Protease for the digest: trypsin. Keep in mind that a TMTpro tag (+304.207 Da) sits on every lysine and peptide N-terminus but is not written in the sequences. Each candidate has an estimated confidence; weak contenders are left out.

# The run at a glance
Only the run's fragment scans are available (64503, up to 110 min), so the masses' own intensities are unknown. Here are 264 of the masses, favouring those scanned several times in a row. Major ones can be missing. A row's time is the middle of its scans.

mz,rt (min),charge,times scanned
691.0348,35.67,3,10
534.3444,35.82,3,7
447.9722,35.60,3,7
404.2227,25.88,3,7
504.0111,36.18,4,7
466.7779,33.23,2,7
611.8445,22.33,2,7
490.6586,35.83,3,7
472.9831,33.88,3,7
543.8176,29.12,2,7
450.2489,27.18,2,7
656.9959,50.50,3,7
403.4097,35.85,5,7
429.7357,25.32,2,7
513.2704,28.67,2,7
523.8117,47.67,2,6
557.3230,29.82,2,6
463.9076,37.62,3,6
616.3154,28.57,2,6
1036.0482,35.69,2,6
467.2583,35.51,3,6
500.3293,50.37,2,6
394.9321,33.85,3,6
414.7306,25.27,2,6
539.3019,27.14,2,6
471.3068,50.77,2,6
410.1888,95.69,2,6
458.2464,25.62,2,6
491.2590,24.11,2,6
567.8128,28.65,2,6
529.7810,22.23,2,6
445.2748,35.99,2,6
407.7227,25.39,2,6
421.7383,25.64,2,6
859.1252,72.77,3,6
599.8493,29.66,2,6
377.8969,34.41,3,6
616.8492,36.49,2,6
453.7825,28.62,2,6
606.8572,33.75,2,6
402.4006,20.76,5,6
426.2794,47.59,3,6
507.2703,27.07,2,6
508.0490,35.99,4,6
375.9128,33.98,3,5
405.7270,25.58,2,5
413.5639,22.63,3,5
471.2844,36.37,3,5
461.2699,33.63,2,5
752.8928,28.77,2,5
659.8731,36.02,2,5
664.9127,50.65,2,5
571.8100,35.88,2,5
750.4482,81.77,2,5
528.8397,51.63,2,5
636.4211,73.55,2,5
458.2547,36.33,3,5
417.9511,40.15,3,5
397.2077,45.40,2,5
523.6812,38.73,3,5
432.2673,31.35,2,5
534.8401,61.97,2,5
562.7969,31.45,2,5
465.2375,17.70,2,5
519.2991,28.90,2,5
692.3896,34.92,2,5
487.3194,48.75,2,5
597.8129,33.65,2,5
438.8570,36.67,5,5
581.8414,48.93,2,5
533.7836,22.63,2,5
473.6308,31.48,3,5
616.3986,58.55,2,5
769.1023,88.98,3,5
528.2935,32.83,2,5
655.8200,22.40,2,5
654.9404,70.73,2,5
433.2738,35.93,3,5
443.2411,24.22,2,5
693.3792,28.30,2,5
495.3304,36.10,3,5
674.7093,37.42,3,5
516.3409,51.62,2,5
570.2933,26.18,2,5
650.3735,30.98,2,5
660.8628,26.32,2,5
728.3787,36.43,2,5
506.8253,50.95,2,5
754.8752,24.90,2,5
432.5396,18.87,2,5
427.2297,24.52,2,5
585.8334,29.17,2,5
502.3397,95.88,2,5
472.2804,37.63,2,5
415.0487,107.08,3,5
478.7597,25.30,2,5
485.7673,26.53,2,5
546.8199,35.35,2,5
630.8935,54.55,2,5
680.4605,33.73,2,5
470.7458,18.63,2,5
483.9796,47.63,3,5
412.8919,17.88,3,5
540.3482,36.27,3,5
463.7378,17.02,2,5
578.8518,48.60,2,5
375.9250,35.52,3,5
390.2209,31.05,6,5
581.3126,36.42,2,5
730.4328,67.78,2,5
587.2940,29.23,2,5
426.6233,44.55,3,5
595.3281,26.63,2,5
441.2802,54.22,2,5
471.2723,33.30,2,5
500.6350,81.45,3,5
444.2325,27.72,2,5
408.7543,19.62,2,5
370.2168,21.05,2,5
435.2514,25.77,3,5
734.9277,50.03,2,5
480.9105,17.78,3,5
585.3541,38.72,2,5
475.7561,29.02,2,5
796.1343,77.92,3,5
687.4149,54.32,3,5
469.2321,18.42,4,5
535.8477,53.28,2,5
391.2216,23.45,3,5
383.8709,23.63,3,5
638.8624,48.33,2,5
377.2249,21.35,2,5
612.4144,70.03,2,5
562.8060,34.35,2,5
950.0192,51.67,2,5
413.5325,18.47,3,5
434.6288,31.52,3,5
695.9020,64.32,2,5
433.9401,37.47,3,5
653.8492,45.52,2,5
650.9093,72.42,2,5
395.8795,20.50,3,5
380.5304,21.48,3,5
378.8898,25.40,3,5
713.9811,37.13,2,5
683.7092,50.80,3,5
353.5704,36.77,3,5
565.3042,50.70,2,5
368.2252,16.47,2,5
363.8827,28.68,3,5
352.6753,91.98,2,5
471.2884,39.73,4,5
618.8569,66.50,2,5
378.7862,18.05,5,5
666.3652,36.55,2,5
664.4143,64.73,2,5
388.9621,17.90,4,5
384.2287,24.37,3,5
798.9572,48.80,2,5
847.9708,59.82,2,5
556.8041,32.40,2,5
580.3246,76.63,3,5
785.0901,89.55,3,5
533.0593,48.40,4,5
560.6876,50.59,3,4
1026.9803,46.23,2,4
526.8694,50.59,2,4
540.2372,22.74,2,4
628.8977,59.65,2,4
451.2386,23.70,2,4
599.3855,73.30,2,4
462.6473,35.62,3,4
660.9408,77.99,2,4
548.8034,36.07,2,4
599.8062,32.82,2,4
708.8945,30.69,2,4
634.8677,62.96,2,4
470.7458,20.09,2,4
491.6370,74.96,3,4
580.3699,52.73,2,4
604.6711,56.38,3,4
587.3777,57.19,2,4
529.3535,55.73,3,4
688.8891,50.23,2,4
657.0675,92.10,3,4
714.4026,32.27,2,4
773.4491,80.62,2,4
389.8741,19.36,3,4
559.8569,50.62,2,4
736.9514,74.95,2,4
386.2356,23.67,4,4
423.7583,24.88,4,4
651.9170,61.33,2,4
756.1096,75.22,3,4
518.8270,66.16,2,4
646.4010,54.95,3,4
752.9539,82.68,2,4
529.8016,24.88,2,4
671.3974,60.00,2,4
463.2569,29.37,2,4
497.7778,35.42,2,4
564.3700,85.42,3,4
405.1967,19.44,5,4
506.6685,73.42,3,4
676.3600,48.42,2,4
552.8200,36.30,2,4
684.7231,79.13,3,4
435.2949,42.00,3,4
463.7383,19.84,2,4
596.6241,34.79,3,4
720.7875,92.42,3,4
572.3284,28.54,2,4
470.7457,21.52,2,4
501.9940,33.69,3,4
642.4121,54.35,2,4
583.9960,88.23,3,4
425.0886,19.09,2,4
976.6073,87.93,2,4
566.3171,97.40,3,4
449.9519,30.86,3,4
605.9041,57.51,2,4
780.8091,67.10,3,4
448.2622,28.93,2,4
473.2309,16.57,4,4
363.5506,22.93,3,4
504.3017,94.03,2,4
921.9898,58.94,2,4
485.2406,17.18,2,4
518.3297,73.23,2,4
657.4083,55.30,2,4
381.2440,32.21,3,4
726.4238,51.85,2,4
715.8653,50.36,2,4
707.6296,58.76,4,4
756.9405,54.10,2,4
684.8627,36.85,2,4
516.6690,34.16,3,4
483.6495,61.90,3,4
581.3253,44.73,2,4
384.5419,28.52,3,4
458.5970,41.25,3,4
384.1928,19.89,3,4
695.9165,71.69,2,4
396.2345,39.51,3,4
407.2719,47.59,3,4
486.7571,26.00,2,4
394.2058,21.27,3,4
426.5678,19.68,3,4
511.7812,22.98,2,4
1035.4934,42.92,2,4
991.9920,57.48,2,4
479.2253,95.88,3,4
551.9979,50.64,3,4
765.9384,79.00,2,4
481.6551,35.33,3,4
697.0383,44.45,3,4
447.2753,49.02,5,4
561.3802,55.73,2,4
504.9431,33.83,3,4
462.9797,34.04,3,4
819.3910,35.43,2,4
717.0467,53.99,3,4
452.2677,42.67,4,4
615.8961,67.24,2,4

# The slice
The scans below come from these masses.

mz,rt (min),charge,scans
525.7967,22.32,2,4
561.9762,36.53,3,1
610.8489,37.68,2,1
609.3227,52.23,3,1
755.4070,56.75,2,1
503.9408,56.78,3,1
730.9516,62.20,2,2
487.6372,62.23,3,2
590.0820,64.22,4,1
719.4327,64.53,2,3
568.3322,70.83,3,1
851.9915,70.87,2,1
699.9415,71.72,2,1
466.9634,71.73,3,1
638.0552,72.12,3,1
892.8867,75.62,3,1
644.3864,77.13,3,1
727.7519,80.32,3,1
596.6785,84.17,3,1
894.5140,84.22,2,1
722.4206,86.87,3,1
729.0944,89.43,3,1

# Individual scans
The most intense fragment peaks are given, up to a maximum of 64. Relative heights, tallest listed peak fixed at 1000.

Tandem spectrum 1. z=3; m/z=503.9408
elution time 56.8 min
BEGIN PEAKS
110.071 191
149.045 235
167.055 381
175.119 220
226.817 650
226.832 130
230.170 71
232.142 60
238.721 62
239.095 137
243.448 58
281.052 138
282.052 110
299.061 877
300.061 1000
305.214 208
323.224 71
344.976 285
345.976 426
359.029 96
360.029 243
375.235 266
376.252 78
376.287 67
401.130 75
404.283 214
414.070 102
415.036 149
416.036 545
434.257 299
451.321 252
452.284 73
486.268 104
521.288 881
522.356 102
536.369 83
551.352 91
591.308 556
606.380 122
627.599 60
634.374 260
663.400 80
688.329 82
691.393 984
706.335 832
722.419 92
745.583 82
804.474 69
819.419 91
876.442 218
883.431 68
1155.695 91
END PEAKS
Assignments: {"175.119": "y1 +R", "375.235": "y3 +SI", "591.308": "y5 +SE", "706.335": "y6 +D", "819.419": "y7 +L", "876.442": "y8 +G", "434.257": "b1 +E", "521.288": "b2 +S", "634.374": "b3 +L", "691.393": "b4 +G", "804.474": "b5 +L", "486.268": "y4-H2O", "688.329": "y6-H2O", "606.380": "a3", "663.400": "a4", "305.214": "intact tag"}
Rank 1: ESLGLDSESIR
Confidence: 0.99

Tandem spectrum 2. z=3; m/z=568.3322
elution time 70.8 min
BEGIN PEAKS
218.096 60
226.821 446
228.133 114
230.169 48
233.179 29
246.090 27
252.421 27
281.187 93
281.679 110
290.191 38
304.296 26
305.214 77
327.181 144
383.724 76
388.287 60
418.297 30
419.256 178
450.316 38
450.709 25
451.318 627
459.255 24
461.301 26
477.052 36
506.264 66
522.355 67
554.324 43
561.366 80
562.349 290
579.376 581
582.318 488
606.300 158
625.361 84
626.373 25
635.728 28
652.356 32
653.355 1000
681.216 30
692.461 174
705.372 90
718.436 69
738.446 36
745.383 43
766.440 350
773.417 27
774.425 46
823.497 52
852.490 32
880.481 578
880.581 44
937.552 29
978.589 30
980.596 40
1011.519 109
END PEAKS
Assignments: {"451.318": "y1 +K", "579.376": "y2 +Q", "290.191": "y2^2+", "692.461": "y3 +L", "823.497": "y4 +M", "419.256": "b1 +N", "582.318": "b2 +Y", "653.355": "b3 +A", "766.440": "b4 +I", "880.481": "b5 +N", "1011.519": "b6 +M", "561.366": "y2-H2O", "562.349": "y2-NH3", "281.679": "y2-NH3^2+", "554.324": "a2", "625.361": "a3", "738.446": "a4", "852.490": "a5", "218.096": "NM-CO internal", "228.133": "IN internal", "246.090": "NM internal", "305.214": "intact tag"}
Rank 1: NYAINMLQK
Confidence: 0.99

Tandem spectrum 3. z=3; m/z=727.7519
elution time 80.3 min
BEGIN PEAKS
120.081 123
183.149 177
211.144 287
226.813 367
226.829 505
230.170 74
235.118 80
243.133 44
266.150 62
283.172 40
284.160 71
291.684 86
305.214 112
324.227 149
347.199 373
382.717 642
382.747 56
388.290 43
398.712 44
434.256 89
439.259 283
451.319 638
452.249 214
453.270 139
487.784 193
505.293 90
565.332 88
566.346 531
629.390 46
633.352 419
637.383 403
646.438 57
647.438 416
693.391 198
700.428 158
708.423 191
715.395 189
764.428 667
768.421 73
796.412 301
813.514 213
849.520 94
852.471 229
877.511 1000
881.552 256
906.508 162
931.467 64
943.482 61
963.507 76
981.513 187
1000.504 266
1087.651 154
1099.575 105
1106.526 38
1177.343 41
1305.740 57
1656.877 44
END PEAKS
Assignments: {"451.319": "y1 +K", "566.346": "y2 +D", "637.383": "y3 +A", "708.423": "y4 +A", "852.471": "y6 +SG", "981.513": "y7 +E", "452.249": "b1 +M(ox)", "565.332": "b2 +L", "693.391": "b3 +Q", "764.428": "b4 +A", "877.511": "b5 +L", "1087.651": "b7 +PL", "963.507": "y7-H2O", "629.390": "b3-CH4SO", "700.428": "b4-CH4SO", "813.514": "b5-CH4SO", "849.520": "a5", "324.227": "LPL internal", "453.270": "PLIE internal", "305.214": "intact tag"}
Rank 1: M(ox)LQALPLIESGAADK
Confidence: 0.99
Likely co-fragmented peptide: EAQYFGVPSVVYTFHPHPVK (4+), giving b2 505.293, b3 633.352, y3 647.438, b4 796.412, y5 881.552, b5 943.482, b6 1000.504, b7 1099.575

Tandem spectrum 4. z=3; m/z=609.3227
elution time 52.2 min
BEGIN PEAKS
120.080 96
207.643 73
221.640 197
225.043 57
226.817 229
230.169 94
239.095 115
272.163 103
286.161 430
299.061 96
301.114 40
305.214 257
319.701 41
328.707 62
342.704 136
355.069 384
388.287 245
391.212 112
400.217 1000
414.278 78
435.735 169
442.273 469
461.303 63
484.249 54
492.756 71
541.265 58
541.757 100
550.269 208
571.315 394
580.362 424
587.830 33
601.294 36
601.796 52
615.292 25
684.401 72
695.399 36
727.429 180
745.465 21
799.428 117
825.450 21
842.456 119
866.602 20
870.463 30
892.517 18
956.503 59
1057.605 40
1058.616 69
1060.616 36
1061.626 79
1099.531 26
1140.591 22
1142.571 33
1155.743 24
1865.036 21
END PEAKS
Assignments: {"580.362": "y2 +KE", "727.429": "y3 +F", "842.456": "y4 +D", "956.503": "y5 +N", "1142.571": "y7 +DA", "442.273": "b1 +H", "221.640": "b1^2+", "571.315": "b2 +E", "286.161": "b2^2+", "684.401": "b3 +L", "342.704": "b3^2+", "799.428": "b4 +D", "400.217": "b4^2+", "870.463": "b5 +A", "435.735": "b5^2+", "492.756": "b6^2+ +N", "1099.531": "b7 +D", "550.269": "b7^2+", "391.212": "b4-H2O^2+", "541.265": "b7-H2O^2+", "541.757": "b7-NH3^2+", "615.292": "b8-NH3^2+", "414.278": "a1", "301.114": "DAN internal", "695.399": "DFK internal", "120.080": "immonium F", "305.214": "intact tag"}
Rank 1: HELDANDFKE
Confidence: 0.99

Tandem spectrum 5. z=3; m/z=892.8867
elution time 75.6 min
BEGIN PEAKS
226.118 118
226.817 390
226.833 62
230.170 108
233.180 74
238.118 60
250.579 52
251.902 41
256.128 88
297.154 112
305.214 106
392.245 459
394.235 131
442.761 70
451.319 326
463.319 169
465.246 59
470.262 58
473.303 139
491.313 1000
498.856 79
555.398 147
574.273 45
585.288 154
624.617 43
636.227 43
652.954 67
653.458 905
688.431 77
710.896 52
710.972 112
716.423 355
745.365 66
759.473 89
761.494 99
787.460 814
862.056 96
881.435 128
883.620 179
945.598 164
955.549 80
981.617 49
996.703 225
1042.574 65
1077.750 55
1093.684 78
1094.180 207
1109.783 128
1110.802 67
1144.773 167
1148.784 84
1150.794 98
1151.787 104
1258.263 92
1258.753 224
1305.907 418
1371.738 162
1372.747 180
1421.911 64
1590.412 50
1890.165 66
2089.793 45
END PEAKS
Assignments: {"451.319": "y1 +K", "883.620": "y2 +K", "996.703": "y3 +L", "498.856": "y3^2+", "1109.783": "y4 +I", "555.398": "y4^2+", "1305.907": "y6 +PV", "653.458": "y6^2+", "710.972": "y7^2+ +D", "761.494": "y8^2+ +T", "945.598": "y12^2+", "392.245": "b1 +S", "491.313": "b2 +V", "716.423": "b4 +PQ", "787.460": "b5 +A", "955.549": "b7 +PA", "1042.574": "b8 +S", "1371.738": "b11 +LTD", "473.303": "b2-H2O", "463.319": "a2", "688.431": "a4", "226.118": "PQ internal", "238.118": "PAS-H2O internal", "256.128": "PAS internal", "297.154": "PQA internal", "465.246": "PQAPA internal", "470.262": "PASLT internal", "585.288": "PASLTD internal", "305.214": "intact tag", "1372.747": "b11 isotope"}
Rank 1: SVPQAPASLTDPVILKK
Confidence: 0.99

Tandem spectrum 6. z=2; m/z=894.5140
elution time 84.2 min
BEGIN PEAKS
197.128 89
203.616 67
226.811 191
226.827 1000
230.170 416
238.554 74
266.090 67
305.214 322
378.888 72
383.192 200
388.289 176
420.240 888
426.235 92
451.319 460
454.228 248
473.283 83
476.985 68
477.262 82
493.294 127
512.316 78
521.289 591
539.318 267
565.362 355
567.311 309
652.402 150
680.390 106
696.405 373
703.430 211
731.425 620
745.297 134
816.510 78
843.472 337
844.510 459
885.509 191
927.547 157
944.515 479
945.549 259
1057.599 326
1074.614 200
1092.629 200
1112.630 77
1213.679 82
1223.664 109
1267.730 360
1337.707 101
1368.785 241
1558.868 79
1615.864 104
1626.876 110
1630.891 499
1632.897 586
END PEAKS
Assignments: {"451.319": "y1 +K", "565.362": "y2 +N", "696.405": "y3 +M", "843.472": "y4 +F", "944.515": "y5 +T", "1057.599": "y6 +L", "1267.730": "y8 +PI", "1368.785": "y9 +T", "420.240": "b1 +D", "521.289": "b2 +T", "731.425": "b4 +PI", "844.510": "b5 +L", "945.549": "b6 +T", "1092.629": "b7 +F", "1223.664": "b8 +M", "1337.707": "b9 +N", "927.547": "b6-H2O", "1074.614": "b7-H2O", "493.294": "a2", "703.430": "a4", "816.510": "a5", "885.509": "precursor-H2O^2+", "305.214": "intact tag"}
Rank 1: DTPILTFMNK
Confidence: 0.99

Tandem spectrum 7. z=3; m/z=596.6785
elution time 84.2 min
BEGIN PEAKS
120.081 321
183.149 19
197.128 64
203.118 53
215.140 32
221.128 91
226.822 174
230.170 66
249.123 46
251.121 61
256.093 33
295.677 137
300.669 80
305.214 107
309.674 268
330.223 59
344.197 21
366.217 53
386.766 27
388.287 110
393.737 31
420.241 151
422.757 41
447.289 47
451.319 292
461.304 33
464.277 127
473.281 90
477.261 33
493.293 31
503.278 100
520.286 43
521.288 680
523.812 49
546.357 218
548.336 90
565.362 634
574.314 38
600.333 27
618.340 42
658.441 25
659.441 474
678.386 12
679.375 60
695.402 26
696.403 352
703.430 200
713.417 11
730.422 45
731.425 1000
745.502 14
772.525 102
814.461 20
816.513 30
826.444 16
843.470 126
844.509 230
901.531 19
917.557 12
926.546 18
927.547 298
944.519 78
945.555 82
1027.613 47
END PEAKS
Same neutral mass as scan 6, at another charge and at about the same time. Recurring here: that scan's b4, b5, b6, y1, y2, y3, y4 and y5.
Assignments: {"451.319": "y1 +K", "565.362": "y2 +N", "696.403": "y3 +M", "843.470": "y4 +F", "944.519": "y5 +T", "420.241": "b1 +D", "521.288": "b2 +T", "618.340": "b3 +P", "731.425": "b4 +I", "844.509": "b5 +L", "945.555": "b6 +T", "548.336": "y2-NH3", "679.375": "y3-NH3", "826.444": "y4-NH3", "503.278": "b2-H2O", "600.333": "b3-H2O", "713.417": "b4-H2O", "927.547": "b6-H2O", "493.293": "a2", "703.430": "a4", "816.513": "a5", "917.557": "a6", "197.128": "LT-H2O internal", "215.140": "LT internal", "221.128": "TF-CO internal", "249.123": "TF internal", "120.081": "immonium F", "305.214": "intact tag"}
Rank 1: DTPILTFMNK
Confidence: 0.99

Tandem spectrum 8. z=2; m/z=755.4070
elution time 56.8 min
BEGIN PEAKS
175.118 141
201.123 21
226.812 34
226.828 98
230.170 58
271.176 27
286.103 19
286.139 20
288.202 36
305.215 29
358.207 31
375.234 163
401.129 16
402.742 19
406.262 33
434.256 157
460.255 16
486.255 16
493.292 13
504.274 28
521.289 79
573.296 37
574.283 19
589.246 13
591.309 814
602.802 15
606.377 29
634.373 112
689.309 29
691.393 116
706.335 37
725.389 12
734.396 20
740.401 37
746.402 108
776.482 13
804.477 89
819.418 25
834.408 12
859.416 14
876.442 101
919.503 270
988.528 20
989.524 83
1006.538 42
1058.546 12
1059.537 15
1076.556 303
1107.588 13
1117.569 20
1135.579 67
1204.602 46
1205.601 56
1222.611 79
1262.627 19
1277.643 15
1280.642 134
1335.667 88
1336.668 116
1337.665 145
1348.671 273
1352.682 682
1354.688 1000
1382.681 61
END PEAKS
Same neutral mass as scan 1, at another charge and at about the same time. Recurring here: scan 1's b4, b5, y1, y3, y5, y6, y7 and y8.
Assignments: {"175.118": "y1 +R", "288.202": "y2 +I", "375.234": "y3 +S", "504.274": "y4 +E", "591.309": "y5 +S", "706.335": "y6 +D", "819.418": "y7 +L", "876.442": "y8 +G", "989.524": "y9 +L", "1076.556": "y10 +S", "434.256": "b1 +E", "521.289": "b2 +S", "634.373": "b3 +L", "691.393": "b4 +G", "804.477": "b5 +L", "919.503": "b6 +D", "1006.538": "b7 +S", "1135.579": "b8 +E", "1222.611": "b9 +S", "271.176": "y2-NH3", "358.207": "y3-NH3", "573.296": "y5-H2O", "574.283": "y5-NH3", "689.309": "y6-NH3", "859.416": "y8-NH3", "486.255": "y9-H2O^2+", "1058.546": "y10-H2O", "1059.537": "y10-NH3", "988.528": "b7-H2O", "1117.569": "b8-H2O", "1204.602": "b9-H2O", "406.262": "a1", "493.292": "a2", "606.377": "a3", "776.482": "a5", "1107.588": "a8", "746.402": "precursor-H2O^2+", "201.123": "SL internal", "286.139": "GLD internal", "305.215": "intact tag", "1205.601": "b9-H2O isotope"}
Rank 1: ESLGLDSESIR
Confidence: 0.99

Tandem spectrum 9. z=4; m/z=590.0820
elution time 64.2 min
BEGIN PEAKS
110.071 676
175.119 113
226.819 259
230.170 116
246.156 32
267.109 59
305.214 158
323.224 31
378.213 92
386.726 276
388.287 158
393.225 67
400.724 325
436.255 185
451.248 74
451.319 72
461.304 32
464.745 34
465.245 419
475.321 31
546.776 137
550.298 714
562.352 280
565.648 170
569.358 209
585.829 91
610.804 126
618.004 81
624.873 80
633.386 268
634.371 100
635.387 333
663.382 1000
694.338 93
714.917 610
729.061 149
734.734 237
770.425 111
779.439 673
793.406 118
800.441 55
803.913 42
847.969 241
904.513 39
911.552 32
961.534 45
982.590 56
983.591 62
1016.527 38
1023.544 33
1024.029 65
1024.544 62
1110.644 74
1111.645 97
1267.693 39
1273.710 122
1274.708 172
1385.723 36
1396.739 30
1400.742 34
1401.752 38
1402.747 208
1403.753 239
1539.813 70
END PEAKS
Assignments: {"175.119": "y1 +R", "246.156": "y2 +A", "393.225": "y3 +F", "634.371": "y5 +QL", "569.358": "y7^2+ +AK", "633.386": "y8^2+ +Q", "714.917": "y9^2+ +Y", "779.439": "y10^2+ +E", "847.969": "y11^2+ +H", "565.648": "y11^3+", "904.513": "y12^2+ +L", "961.534": "y13^2+ +N", "436.255": "b1 +M", "550.298": "b2 +N", "663.382": "b3 +L", "800.441": "b4 +H", "400.724": "b4^2+", "465.245": "b5^2+ +E", "546.776": "b6^2+ +Y", "610.804": "b7^2+ +Q", "618.004": "b10^3+ +AKQ", "624.873": "y8-NH3^2+", "635.387": "a3", "585.829": "precursor-NH3^4+", "267.109": "HE internal", "110.071": "immonium H", "305.214": "intact tag"}
Rank 1: MNLHEYQAKQLFAR
Confidence: 0.99

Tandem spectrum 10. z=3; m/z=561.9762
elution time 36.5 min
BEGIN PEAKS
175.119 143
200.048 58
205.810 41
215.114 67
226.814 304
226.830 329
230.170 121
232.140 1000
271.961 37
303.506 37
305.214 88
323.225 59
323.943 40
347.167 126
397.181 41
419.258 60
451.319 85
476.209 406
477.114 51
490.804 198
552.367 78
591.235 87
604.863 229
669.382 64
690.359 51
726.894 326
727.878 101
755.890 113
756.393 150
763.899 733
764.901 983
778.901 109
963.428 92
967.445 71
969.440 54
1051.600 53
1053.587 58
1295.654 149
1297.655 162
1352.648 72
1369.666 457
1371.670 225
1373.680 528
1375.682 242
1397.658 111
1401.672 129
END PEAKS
Assignments: {"175.119": "y1 +R", "232.140": "y2 +G", "347.167": "y3 +D", "476.209": "y4 +E", "591.235": "y5 +D", "419.258": "b1 +N", "490.804": "b3^2+ +EK", "604.863": "b5^2+ +LD", "669.382": "b6^2+ +E", "726.894": "b7^2+ +D", "215.114": "y2-NH3", "305.214": "intact tag"}
Rank 1: NEKLDEDGR
Confidence: 0.99

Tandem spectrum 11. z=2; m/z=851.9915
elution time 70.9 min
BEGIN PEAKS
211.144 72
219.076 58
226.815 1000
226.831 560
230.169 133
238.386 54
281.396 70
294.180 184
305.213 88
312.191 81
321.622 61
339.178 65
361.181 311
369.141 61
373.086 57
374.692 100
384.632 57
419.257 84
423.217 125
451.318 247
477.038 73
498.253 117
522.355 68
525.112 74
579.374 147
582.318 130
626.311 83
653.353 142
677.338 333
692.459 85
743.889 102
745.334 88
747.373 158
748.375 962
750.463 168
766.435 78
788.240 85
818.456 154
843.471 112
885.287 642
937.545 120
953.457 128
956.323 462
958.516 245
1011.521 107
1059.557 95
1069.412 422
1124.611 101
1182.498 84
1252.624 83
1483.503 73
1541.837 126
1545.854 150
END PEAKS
The same neutral mass as scan 2, at another charge and at about the same time. Recurring here: scan 2's b1, b2, b3, b4, b6, y1, y2 and y3.
Assignments: {"451.318": "y1 +K", "579.374": "y2 +Q", "692.459": "y3 +L", "937.545": "y5 +NM", "419.257": "b1 +N", "582.318": "b2 +Y", "653.353": "b3 +A", "766.435": "b4 +I", "1011.521": "b6 +NM", "1124.611": "b7 +L", "843.471": "precursor-NH3^2+", "305.213": "intact tag"}
Rank 1: NYAINMLQK
Confidence: 0.90

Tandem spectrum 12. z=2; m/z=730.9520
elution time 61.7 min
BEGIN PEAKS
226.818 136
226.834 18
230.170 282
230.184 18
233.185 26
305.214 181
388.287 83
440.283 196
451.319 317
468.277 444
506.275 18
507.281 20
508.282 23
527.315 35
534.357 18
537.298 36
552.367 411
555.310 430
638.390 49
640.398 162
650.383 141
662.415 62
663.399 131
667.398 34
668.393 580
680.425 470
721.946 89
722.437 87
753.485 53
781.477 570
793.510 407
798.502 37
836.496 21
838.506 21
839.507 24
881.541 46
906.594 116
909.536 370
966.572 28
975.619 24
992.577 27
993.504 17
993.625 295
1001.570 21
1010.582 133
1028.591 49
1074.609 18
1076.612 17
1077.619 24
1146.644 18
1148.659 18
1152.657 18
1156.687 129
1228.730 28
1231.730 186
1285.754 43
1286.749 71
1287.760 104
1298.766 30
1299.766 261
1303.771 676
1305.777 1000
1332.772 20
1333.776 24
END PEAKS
Assignments: {"451.319": "y1 +K", "552.367": "y2 +T", "680.425": "y3 +Q", "793.510": "y4 +I", "906.594": "y5 +I", "993.625": "y6 +S", "468.277": "b1 +Y", "555.310": "b2 +S", "668.393": "b3 +I", "781.477": "b4 +I", "909.536": "b5 +Q", "1010.582": "b6 +T", "534.357": "y2-H2O", "662.415": "y3-H2O", "663.399": "y3-NH3", "975.619": "y6-H2O", "537.298": "b2-H2O", "650.383": "b3-H2O", "992.577": "b6-H2O", "440.283": "a1", "527.315": "a2", "640.398": "a3", "753.485": "a4", "881.541": "a5", "721.946": "precursor-H2O^2+", "722.437": "precursor-NH3^2+", "305.214": "intact tag"}
Rank 1: YSIIQTK
Confidence: 0.99

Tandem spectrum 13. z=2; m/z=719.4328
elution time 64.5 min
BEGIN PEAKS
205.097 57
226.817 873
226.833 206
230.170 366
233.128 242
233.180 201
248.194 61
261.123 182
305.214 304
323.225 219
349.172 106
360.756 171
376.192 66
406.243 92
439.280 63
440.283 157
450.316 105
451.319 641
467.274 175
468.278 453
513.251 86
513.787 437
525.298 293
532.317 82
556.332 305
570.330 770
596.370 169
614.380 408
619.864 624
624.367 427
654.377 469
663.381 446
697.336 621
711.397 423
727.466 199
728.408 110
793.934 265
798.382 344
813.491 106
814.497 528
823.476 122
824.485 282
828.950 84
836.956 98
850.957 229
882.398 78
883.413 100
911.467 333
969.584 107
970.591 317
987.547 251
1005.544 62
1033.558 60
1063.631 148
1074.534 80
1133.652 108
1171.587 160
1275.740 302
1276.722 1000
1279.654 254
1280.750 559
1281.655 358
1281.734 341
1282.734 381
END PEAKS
Assignments: {"451.319": "y1 +K", "614.380": "y2 +Y", "727.466": "y3 +L", "814.497": "y4 +S", "970.591": "y6 +GV", "468.278": "b1 +Y", "525.298": "b2 +G", "624.367": "b3 +V", "711.397": "b4 +S", "824.485": "b5 +L", "987.547": "b6 +Y", "440.283": "a1", "596.370": "a3", "305.214": "intact tag"}
Rank 1: YGVSLYK
Confidence: 0.99

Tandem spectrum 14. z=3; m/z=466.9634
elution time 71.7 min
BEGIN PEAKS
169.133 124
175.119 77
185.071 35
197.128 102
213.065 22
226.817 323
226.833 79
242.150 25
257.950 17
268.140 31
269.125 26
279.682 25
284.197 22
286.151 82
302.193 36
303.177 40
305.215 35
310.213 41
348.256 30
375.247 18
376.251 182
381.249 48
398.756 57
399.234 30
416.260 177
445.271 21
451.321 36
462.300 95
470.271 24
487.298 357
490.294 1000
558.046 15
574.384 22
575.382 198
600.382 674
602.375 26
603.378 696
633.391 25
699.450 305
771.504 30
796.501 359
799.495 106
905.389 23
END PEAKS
Assignments: {"175.119": "y1 +R", "303.177": "y2 +Q", "416.260": "y3 +I", "487.298": "y4 +A", "600.382": "y5 +L", "699.450": "y6 +V", "796.501": "y7 +P", "398.756": "y7^2+", "376.251": "b1 +A", "490.294": "b2 +N", "603.378": "b3 +L", "799.495": "b5 +PV", "286.151": "y2-NH3", "399.234": "y3-NH3", "470.271": "y4-NH3", "348.256": "a1", "462.300": "a2", "575.382": "a3", "771.504": "a5", "169.133": "PV-CO internal", "197.128": "PV internal", "242.150": "IQ internal", "284.197": "VLA internal", "310.213": "LPV internal", "381.249": "PVLA internal", "305.215": "intact tag"}
Rank 1: ANLPVLAIQR
Confidence: 0.99

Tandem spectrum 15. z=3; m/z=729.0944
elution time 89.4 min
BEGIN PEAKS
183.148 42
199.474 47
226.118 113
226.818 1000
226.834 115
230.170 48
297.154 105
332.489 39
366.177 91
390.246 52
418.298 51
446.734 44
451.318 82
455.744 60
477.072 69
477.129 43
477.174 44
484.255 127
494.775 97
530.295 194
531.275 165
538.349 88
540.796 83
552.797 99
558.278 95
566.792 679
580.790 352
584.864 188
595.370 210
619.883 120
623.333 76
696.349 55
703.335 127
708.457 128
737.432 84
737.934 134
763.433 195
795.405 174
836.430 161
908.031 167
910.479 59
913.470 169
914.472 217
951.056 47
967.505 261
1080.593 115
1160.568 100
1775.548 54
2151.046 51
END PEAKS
Assignments: {"451.318": "y1 +K", "538.349": "y2 +S", "595.370": "y3 +G", "708.457": "y4 +L", "696.349": "b3 +EDF", "910.479": "b5 +TI", "967.505": "b6 +G", "1080.593": "b7 +I", "531.275": "b2-H2O"}
Rank 1: EDFTIGILGAGVLGSK
Confidence: 0.99

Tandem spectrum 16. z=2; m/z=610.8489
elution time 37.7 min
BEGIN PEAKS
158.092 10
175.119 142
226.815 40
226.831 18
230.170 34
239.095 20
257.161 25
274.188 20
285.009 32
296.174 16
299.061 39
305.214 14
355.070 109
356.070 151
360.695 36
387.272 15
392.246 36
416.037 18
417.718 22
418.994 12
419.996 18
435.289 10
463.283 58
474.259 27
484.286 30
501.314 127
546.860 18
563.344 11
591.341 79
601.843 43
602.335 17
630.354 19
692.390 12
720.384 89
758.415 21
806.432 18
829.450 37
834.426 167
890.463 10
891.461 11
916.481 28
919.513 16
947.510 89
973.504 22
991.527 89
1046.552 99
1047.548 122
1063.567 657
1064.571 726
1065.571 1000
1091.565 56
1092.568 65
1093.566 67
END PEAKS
Assignments: {"175.119": "y1 +R", "274.188": "y2 +V", "387.272": "y3 +L", "501.314": "y4 +N", "630.354": "y5 +E", "758.415": "y6 +Q", "829.450": "y7 +A", "392.246": "b1 +S", "463.283": "b2 +A", "591.341": "b3 +Q", "720.384": "b4 +E", "834.426": "b5 +N", "947.510": "b6 +L", "158.092": "y1-NH3", "257.161": "y2-NH3", "484.286": "y4-NH3", "435.289": "a2", "563.344": "a3", "692.390": "a4", "806.432": "a5", "919.513": "a6", "601.843": "precursor-H2O^2+", "602.335": "precursor-NH3^2+", "305.214": "intact tag"}
Rank 1: SAQENLVR
Confidence: 0.99

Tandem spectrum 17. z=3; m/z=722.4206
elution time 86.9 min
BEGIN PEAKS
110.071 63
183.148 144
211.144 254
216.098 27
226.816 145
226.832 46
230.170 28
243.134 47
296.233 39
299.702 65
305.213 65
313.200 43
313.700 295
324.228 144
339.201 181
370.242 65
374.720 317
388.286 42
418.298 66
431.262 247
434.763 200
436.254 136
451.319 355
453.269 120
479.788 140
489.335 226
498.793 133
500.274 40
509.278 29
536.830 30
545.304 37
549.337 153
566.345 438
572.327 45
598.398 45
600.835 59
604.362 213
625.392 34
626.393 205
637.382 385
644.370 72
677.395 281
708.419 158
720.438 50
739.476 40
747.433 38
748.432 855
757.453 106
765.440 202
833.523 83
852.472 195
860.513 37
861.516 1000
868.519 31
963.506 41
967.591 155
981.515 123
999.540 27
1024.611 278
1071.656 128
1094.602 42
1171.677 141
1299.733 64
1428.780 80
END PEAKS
Against scan 3, the neutral mass is about 15.99 Da lighter. Shared peaks include that scan's y1, y2, y3, y4, y6 and y7. Shifted by that mass: that scan's b1 to 436.254, b2 to 549.337, b3 to 677.395, b4 to 748.432, b5 to 861.516.
Assignments: {"451.319": "y1 +K", "566.345": "y2 +D", "637.382": "y3 +A", "708.419": "y4 +A", "765.440": "y5 +G", "852.472": "y6 +S", "981.515": "y7 +E", "1094.602": "y8 +I", "436.254": "b1 +M", "549.337": "b2 +L", "677.395": "b3 +Q", "748.432": "b4 +A", "861.516": "b5 +L", "1071.656": "b7 +PL", "747.433": "y5-H2O", "963.506": "y7-H2O", "720.438": "a4", "833.523": "a5", "183.148": "LP-CO internal", "211.144": "LP internal", "216.098": "SGA internal", "243.134": "IE internal", "324.228": "LPL internal", "453.269": "PLIE internal", "305.213": "intact tag"}
Rank 1: MLQALPLIESGAADK
Confidence: 0.99

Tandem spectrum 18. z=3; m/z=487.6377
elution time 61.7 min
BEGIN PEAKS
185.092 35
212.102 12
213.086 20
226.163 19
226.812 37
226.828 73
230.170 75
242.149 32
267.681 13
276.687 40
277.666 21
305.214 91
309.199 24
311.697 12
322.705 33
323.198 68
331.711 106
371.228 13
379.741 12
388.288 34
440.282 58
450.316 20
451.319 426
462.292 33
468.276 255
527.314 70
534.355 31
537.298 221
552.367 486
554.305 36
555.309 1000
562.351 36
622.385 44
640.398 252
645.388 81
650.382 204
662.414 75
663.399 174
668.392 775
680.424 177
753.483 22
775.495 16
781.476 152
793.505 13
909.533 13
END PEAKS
Same neutral mass as scan 12, at another charge and at about the same time. The peaks in common include scan 12's b2, b3, b4, b5, y1, y2, y3 and y4.
Assignments: {"451.319": "y1 +K", "226.163": "y1^2+", "552.367": "y2 +T", "276.687": "y2^2+", "680.424": "y3 +Q", "793.505": "y4 +I", "468.276": "b1 +Y", "555.309": "b2 +S", "668.392": "b3 +I", "781.476": "b4 +I", "909.533": "b5 +Q", "534.355": "y2-H2O", "267.681": "y2-H2O^2+", "662.414": "y3-H2O", "663.399": "y3-NH3", "331.711": "y3-H2O^2+", "775.495": "y4-H2O", "537.298": "b2-H2O", "650.382": "b3-H2O", "440.282": "a1", "527.314": "a2", "640.398": "a3", "753.483": "a4", "242.149": "IQ internal", "305.214": "intact tag"}
Rank 1: YSIIQTK
Confidence: 0.99

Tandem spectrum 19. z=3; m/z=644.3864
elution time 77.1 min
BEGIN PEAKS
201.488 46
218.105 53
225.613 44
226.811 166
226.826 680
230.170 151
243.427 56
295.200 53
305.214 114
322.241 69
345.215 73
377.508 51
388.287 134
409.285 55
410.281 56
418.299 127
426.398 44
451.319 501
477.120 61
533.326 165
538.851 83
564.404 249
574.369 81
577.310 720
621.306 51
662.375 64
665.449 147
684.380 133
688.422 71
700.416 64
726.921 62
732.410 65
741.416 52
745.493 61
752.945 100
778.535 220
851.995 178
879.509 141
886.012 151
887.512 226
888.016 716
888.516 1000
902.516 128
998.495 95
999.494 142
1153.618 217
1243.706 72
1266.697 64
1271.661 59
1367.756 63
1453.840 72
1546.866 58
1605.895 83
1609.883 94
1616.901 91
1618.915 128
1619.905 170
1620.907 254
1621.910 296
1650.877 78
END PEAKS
Assignments: {"451.319": "y1 +K", "564.404": "y2 +L", "665.449": "y3 +T", "778.535": "y4 +L", "418.299": "b1 +L", "533.326": "b2 +D", "345.215": "b3^2+ +R", "1153.618": "b7", "577.310": "b7^2+", "1266.697": "b8 +L", "1367.756": "b9 +T", "684.380": "b9^2+", "732.410": "b10-NH3^2+", "305.214": "intact tag"}
Rank 1: LDRFTTDLTLK
Confidence: 0.99

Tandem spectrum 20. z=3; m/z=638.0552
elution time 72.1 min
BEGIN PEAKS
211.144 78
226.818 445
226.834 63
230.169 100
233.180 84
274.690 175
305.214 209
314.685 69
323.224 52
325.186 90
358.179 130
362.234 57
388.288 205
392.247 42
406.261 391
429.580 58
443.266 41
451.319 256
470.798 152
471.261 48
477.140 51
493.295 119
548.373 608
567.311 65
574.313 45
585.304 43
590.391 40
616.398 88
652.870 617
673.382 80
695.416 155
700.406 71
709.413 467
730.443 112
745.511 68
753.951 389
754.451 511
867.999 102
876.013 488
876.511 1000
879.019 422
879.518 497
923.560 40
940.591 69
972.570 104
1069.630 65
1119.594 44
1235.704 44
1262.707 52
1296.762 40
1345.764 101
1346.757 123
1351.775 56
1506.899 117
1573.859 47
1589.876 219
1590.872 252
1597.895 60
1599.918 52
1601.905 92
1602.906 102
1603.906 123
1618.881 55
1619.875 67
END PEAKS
Assignments: {"940.591": "y5", "470.798": "y5^2+", "1069.630": "y6 +E", "1296.762": "y8 +NL", "1506.899": "y10 +PL", "753.951": "y10^2+", "406.261": "b1 +T", "616.398": "b3 +PL", "730.443": "b4 +N", "972.570": "b6 +LE", "590.391": "y2-NH3", "923.560": "y5-NH3", "305.214": "intact tag", "754.451": "y10^2+ isotope"}
Rank 1: TPLNLEVSFKR
Confidence: 0.99

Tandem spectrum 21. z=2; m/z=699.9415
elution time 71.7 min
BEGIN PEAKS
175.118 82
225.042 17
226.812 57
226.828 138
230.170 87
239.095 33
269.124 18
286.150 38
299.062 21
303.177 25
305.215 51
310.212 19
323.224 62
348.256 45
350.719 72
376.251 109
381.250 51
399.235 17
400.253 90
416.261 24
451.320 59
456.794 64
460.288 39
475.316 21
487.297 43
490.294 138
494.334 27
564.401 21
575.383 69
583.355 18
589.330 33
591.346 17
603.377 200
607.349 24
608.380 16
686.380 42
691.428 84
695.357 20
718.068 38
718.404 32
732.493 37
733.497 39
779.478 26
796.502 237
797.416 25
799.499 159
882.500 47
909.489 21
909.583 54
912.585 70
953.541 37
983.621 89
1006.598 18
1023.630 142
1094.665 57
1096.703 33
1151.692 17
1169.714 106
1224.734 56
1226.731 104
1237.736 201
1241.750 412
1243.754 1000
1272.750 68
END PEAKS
Same neutral mass as scan 14, in a different charge state and at about the same time. The peaks in common include scan 14's b2, b3, b5, y1, y2, y3, y4 and y7.
Assignments: {"175.118": "y1 +R", "303.177": "y2 +Q", "416.261": "y3 +I", "487.297": "y4 +A", "796.502": "y7 +PVL", "909.583": "y8 +L", "1023.630": "y9 +N", "376.251": "b1 +A", "490.294": "b2 +N", "603.377": "b3 +L", "799.499": "b5 +PV", "912.585": "b6 +L", "983.621": "b7 +A", "1096.703": "b8 +I", "286.150": "y2-NH3", "399.235": "y3-NH3", "583.355": "y5-NH3", "779.478": "y7-NH3", "1006.598": "y9-NH3", "348.256": "a1", "575.383": "a3", "691.428": "precursor-NH3^2+", "310.212": "LPV internal", "381.250": "PVLA internal", "494.334": "PVLAI internal", "305.215": "intact tag"}
Rank 1: ANLPVLAIQR
Confidence: 0.99

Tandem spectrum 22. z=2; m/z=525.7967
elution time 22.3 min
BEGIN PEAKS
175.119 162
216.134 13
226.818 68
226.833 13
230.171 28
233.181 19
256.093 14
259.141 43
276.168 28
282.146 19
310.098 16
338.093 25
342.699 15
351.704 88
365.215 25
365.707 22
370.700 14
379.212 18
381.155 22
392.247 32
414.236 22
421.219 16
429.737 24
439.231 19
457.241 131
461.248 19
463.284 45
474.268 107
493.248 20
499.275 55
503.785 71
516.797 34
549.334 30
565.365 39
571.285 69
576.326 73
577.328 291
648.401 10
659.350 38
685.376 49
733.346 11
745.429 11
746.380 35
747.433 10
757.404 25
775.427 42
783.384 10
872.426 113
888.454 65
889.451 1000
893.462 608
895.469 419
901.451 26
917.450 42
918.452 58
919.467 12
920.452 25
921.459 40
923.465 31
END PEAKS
Assignments: {"175.119": "y1 +R", "276.168": "y2 +T", "474.268": "y4 +PT", "659.350": "y6 +AN", "392.247": "b1 +S", "463.284": "b2 +A", "577.328": "b3 +N", "775.427": "b5 +PT", "259.141": "y2-NH3", "457.241": "y4-NH3", "571.285": "y5-NH3", "549.334": "a3", "747.433": "a5", "516.797": "precursor-H2O^2+"}
Rank 1: SANPTTR
Confidence: 0.90

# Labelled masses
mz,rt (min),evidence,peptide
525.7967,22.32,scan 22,SANPTTR
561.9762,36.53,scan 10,NEKLDEDGR
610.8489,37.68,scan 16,SAQENLVR
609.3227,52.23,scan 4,HELDANDFKE
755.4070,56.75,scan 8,ESLGLDSESIR
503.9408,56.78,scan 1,ESLGLDSESIR
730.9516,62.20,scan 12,YSIIQTK
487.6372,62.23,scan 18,YSIIQTK
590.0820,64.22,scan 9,MNLHEYQAKQLFAR
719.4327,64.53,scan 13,YGVSLYK
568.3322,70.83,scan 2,NYAINMLQK
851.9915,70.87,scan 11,NYAINMLQK
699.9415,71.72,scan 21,ANLPVLAIQR
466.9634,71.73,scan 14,ANLPVLAIQR
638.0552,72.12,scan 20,TPLNLEVSFKR
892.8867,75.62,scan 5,SVPQAPASLTDPVILKK
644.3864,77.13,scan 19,LDRFTTDLTLK
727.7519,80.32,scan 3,M(ox)LQALPLIESGAADK
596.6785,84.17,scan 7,DTPILTFMNK
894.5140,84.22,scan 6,DTPILTFMNK
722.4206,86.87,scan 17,MLQALPLIESGAADK
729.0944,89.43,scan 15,EDFTIGILGAGVLGSK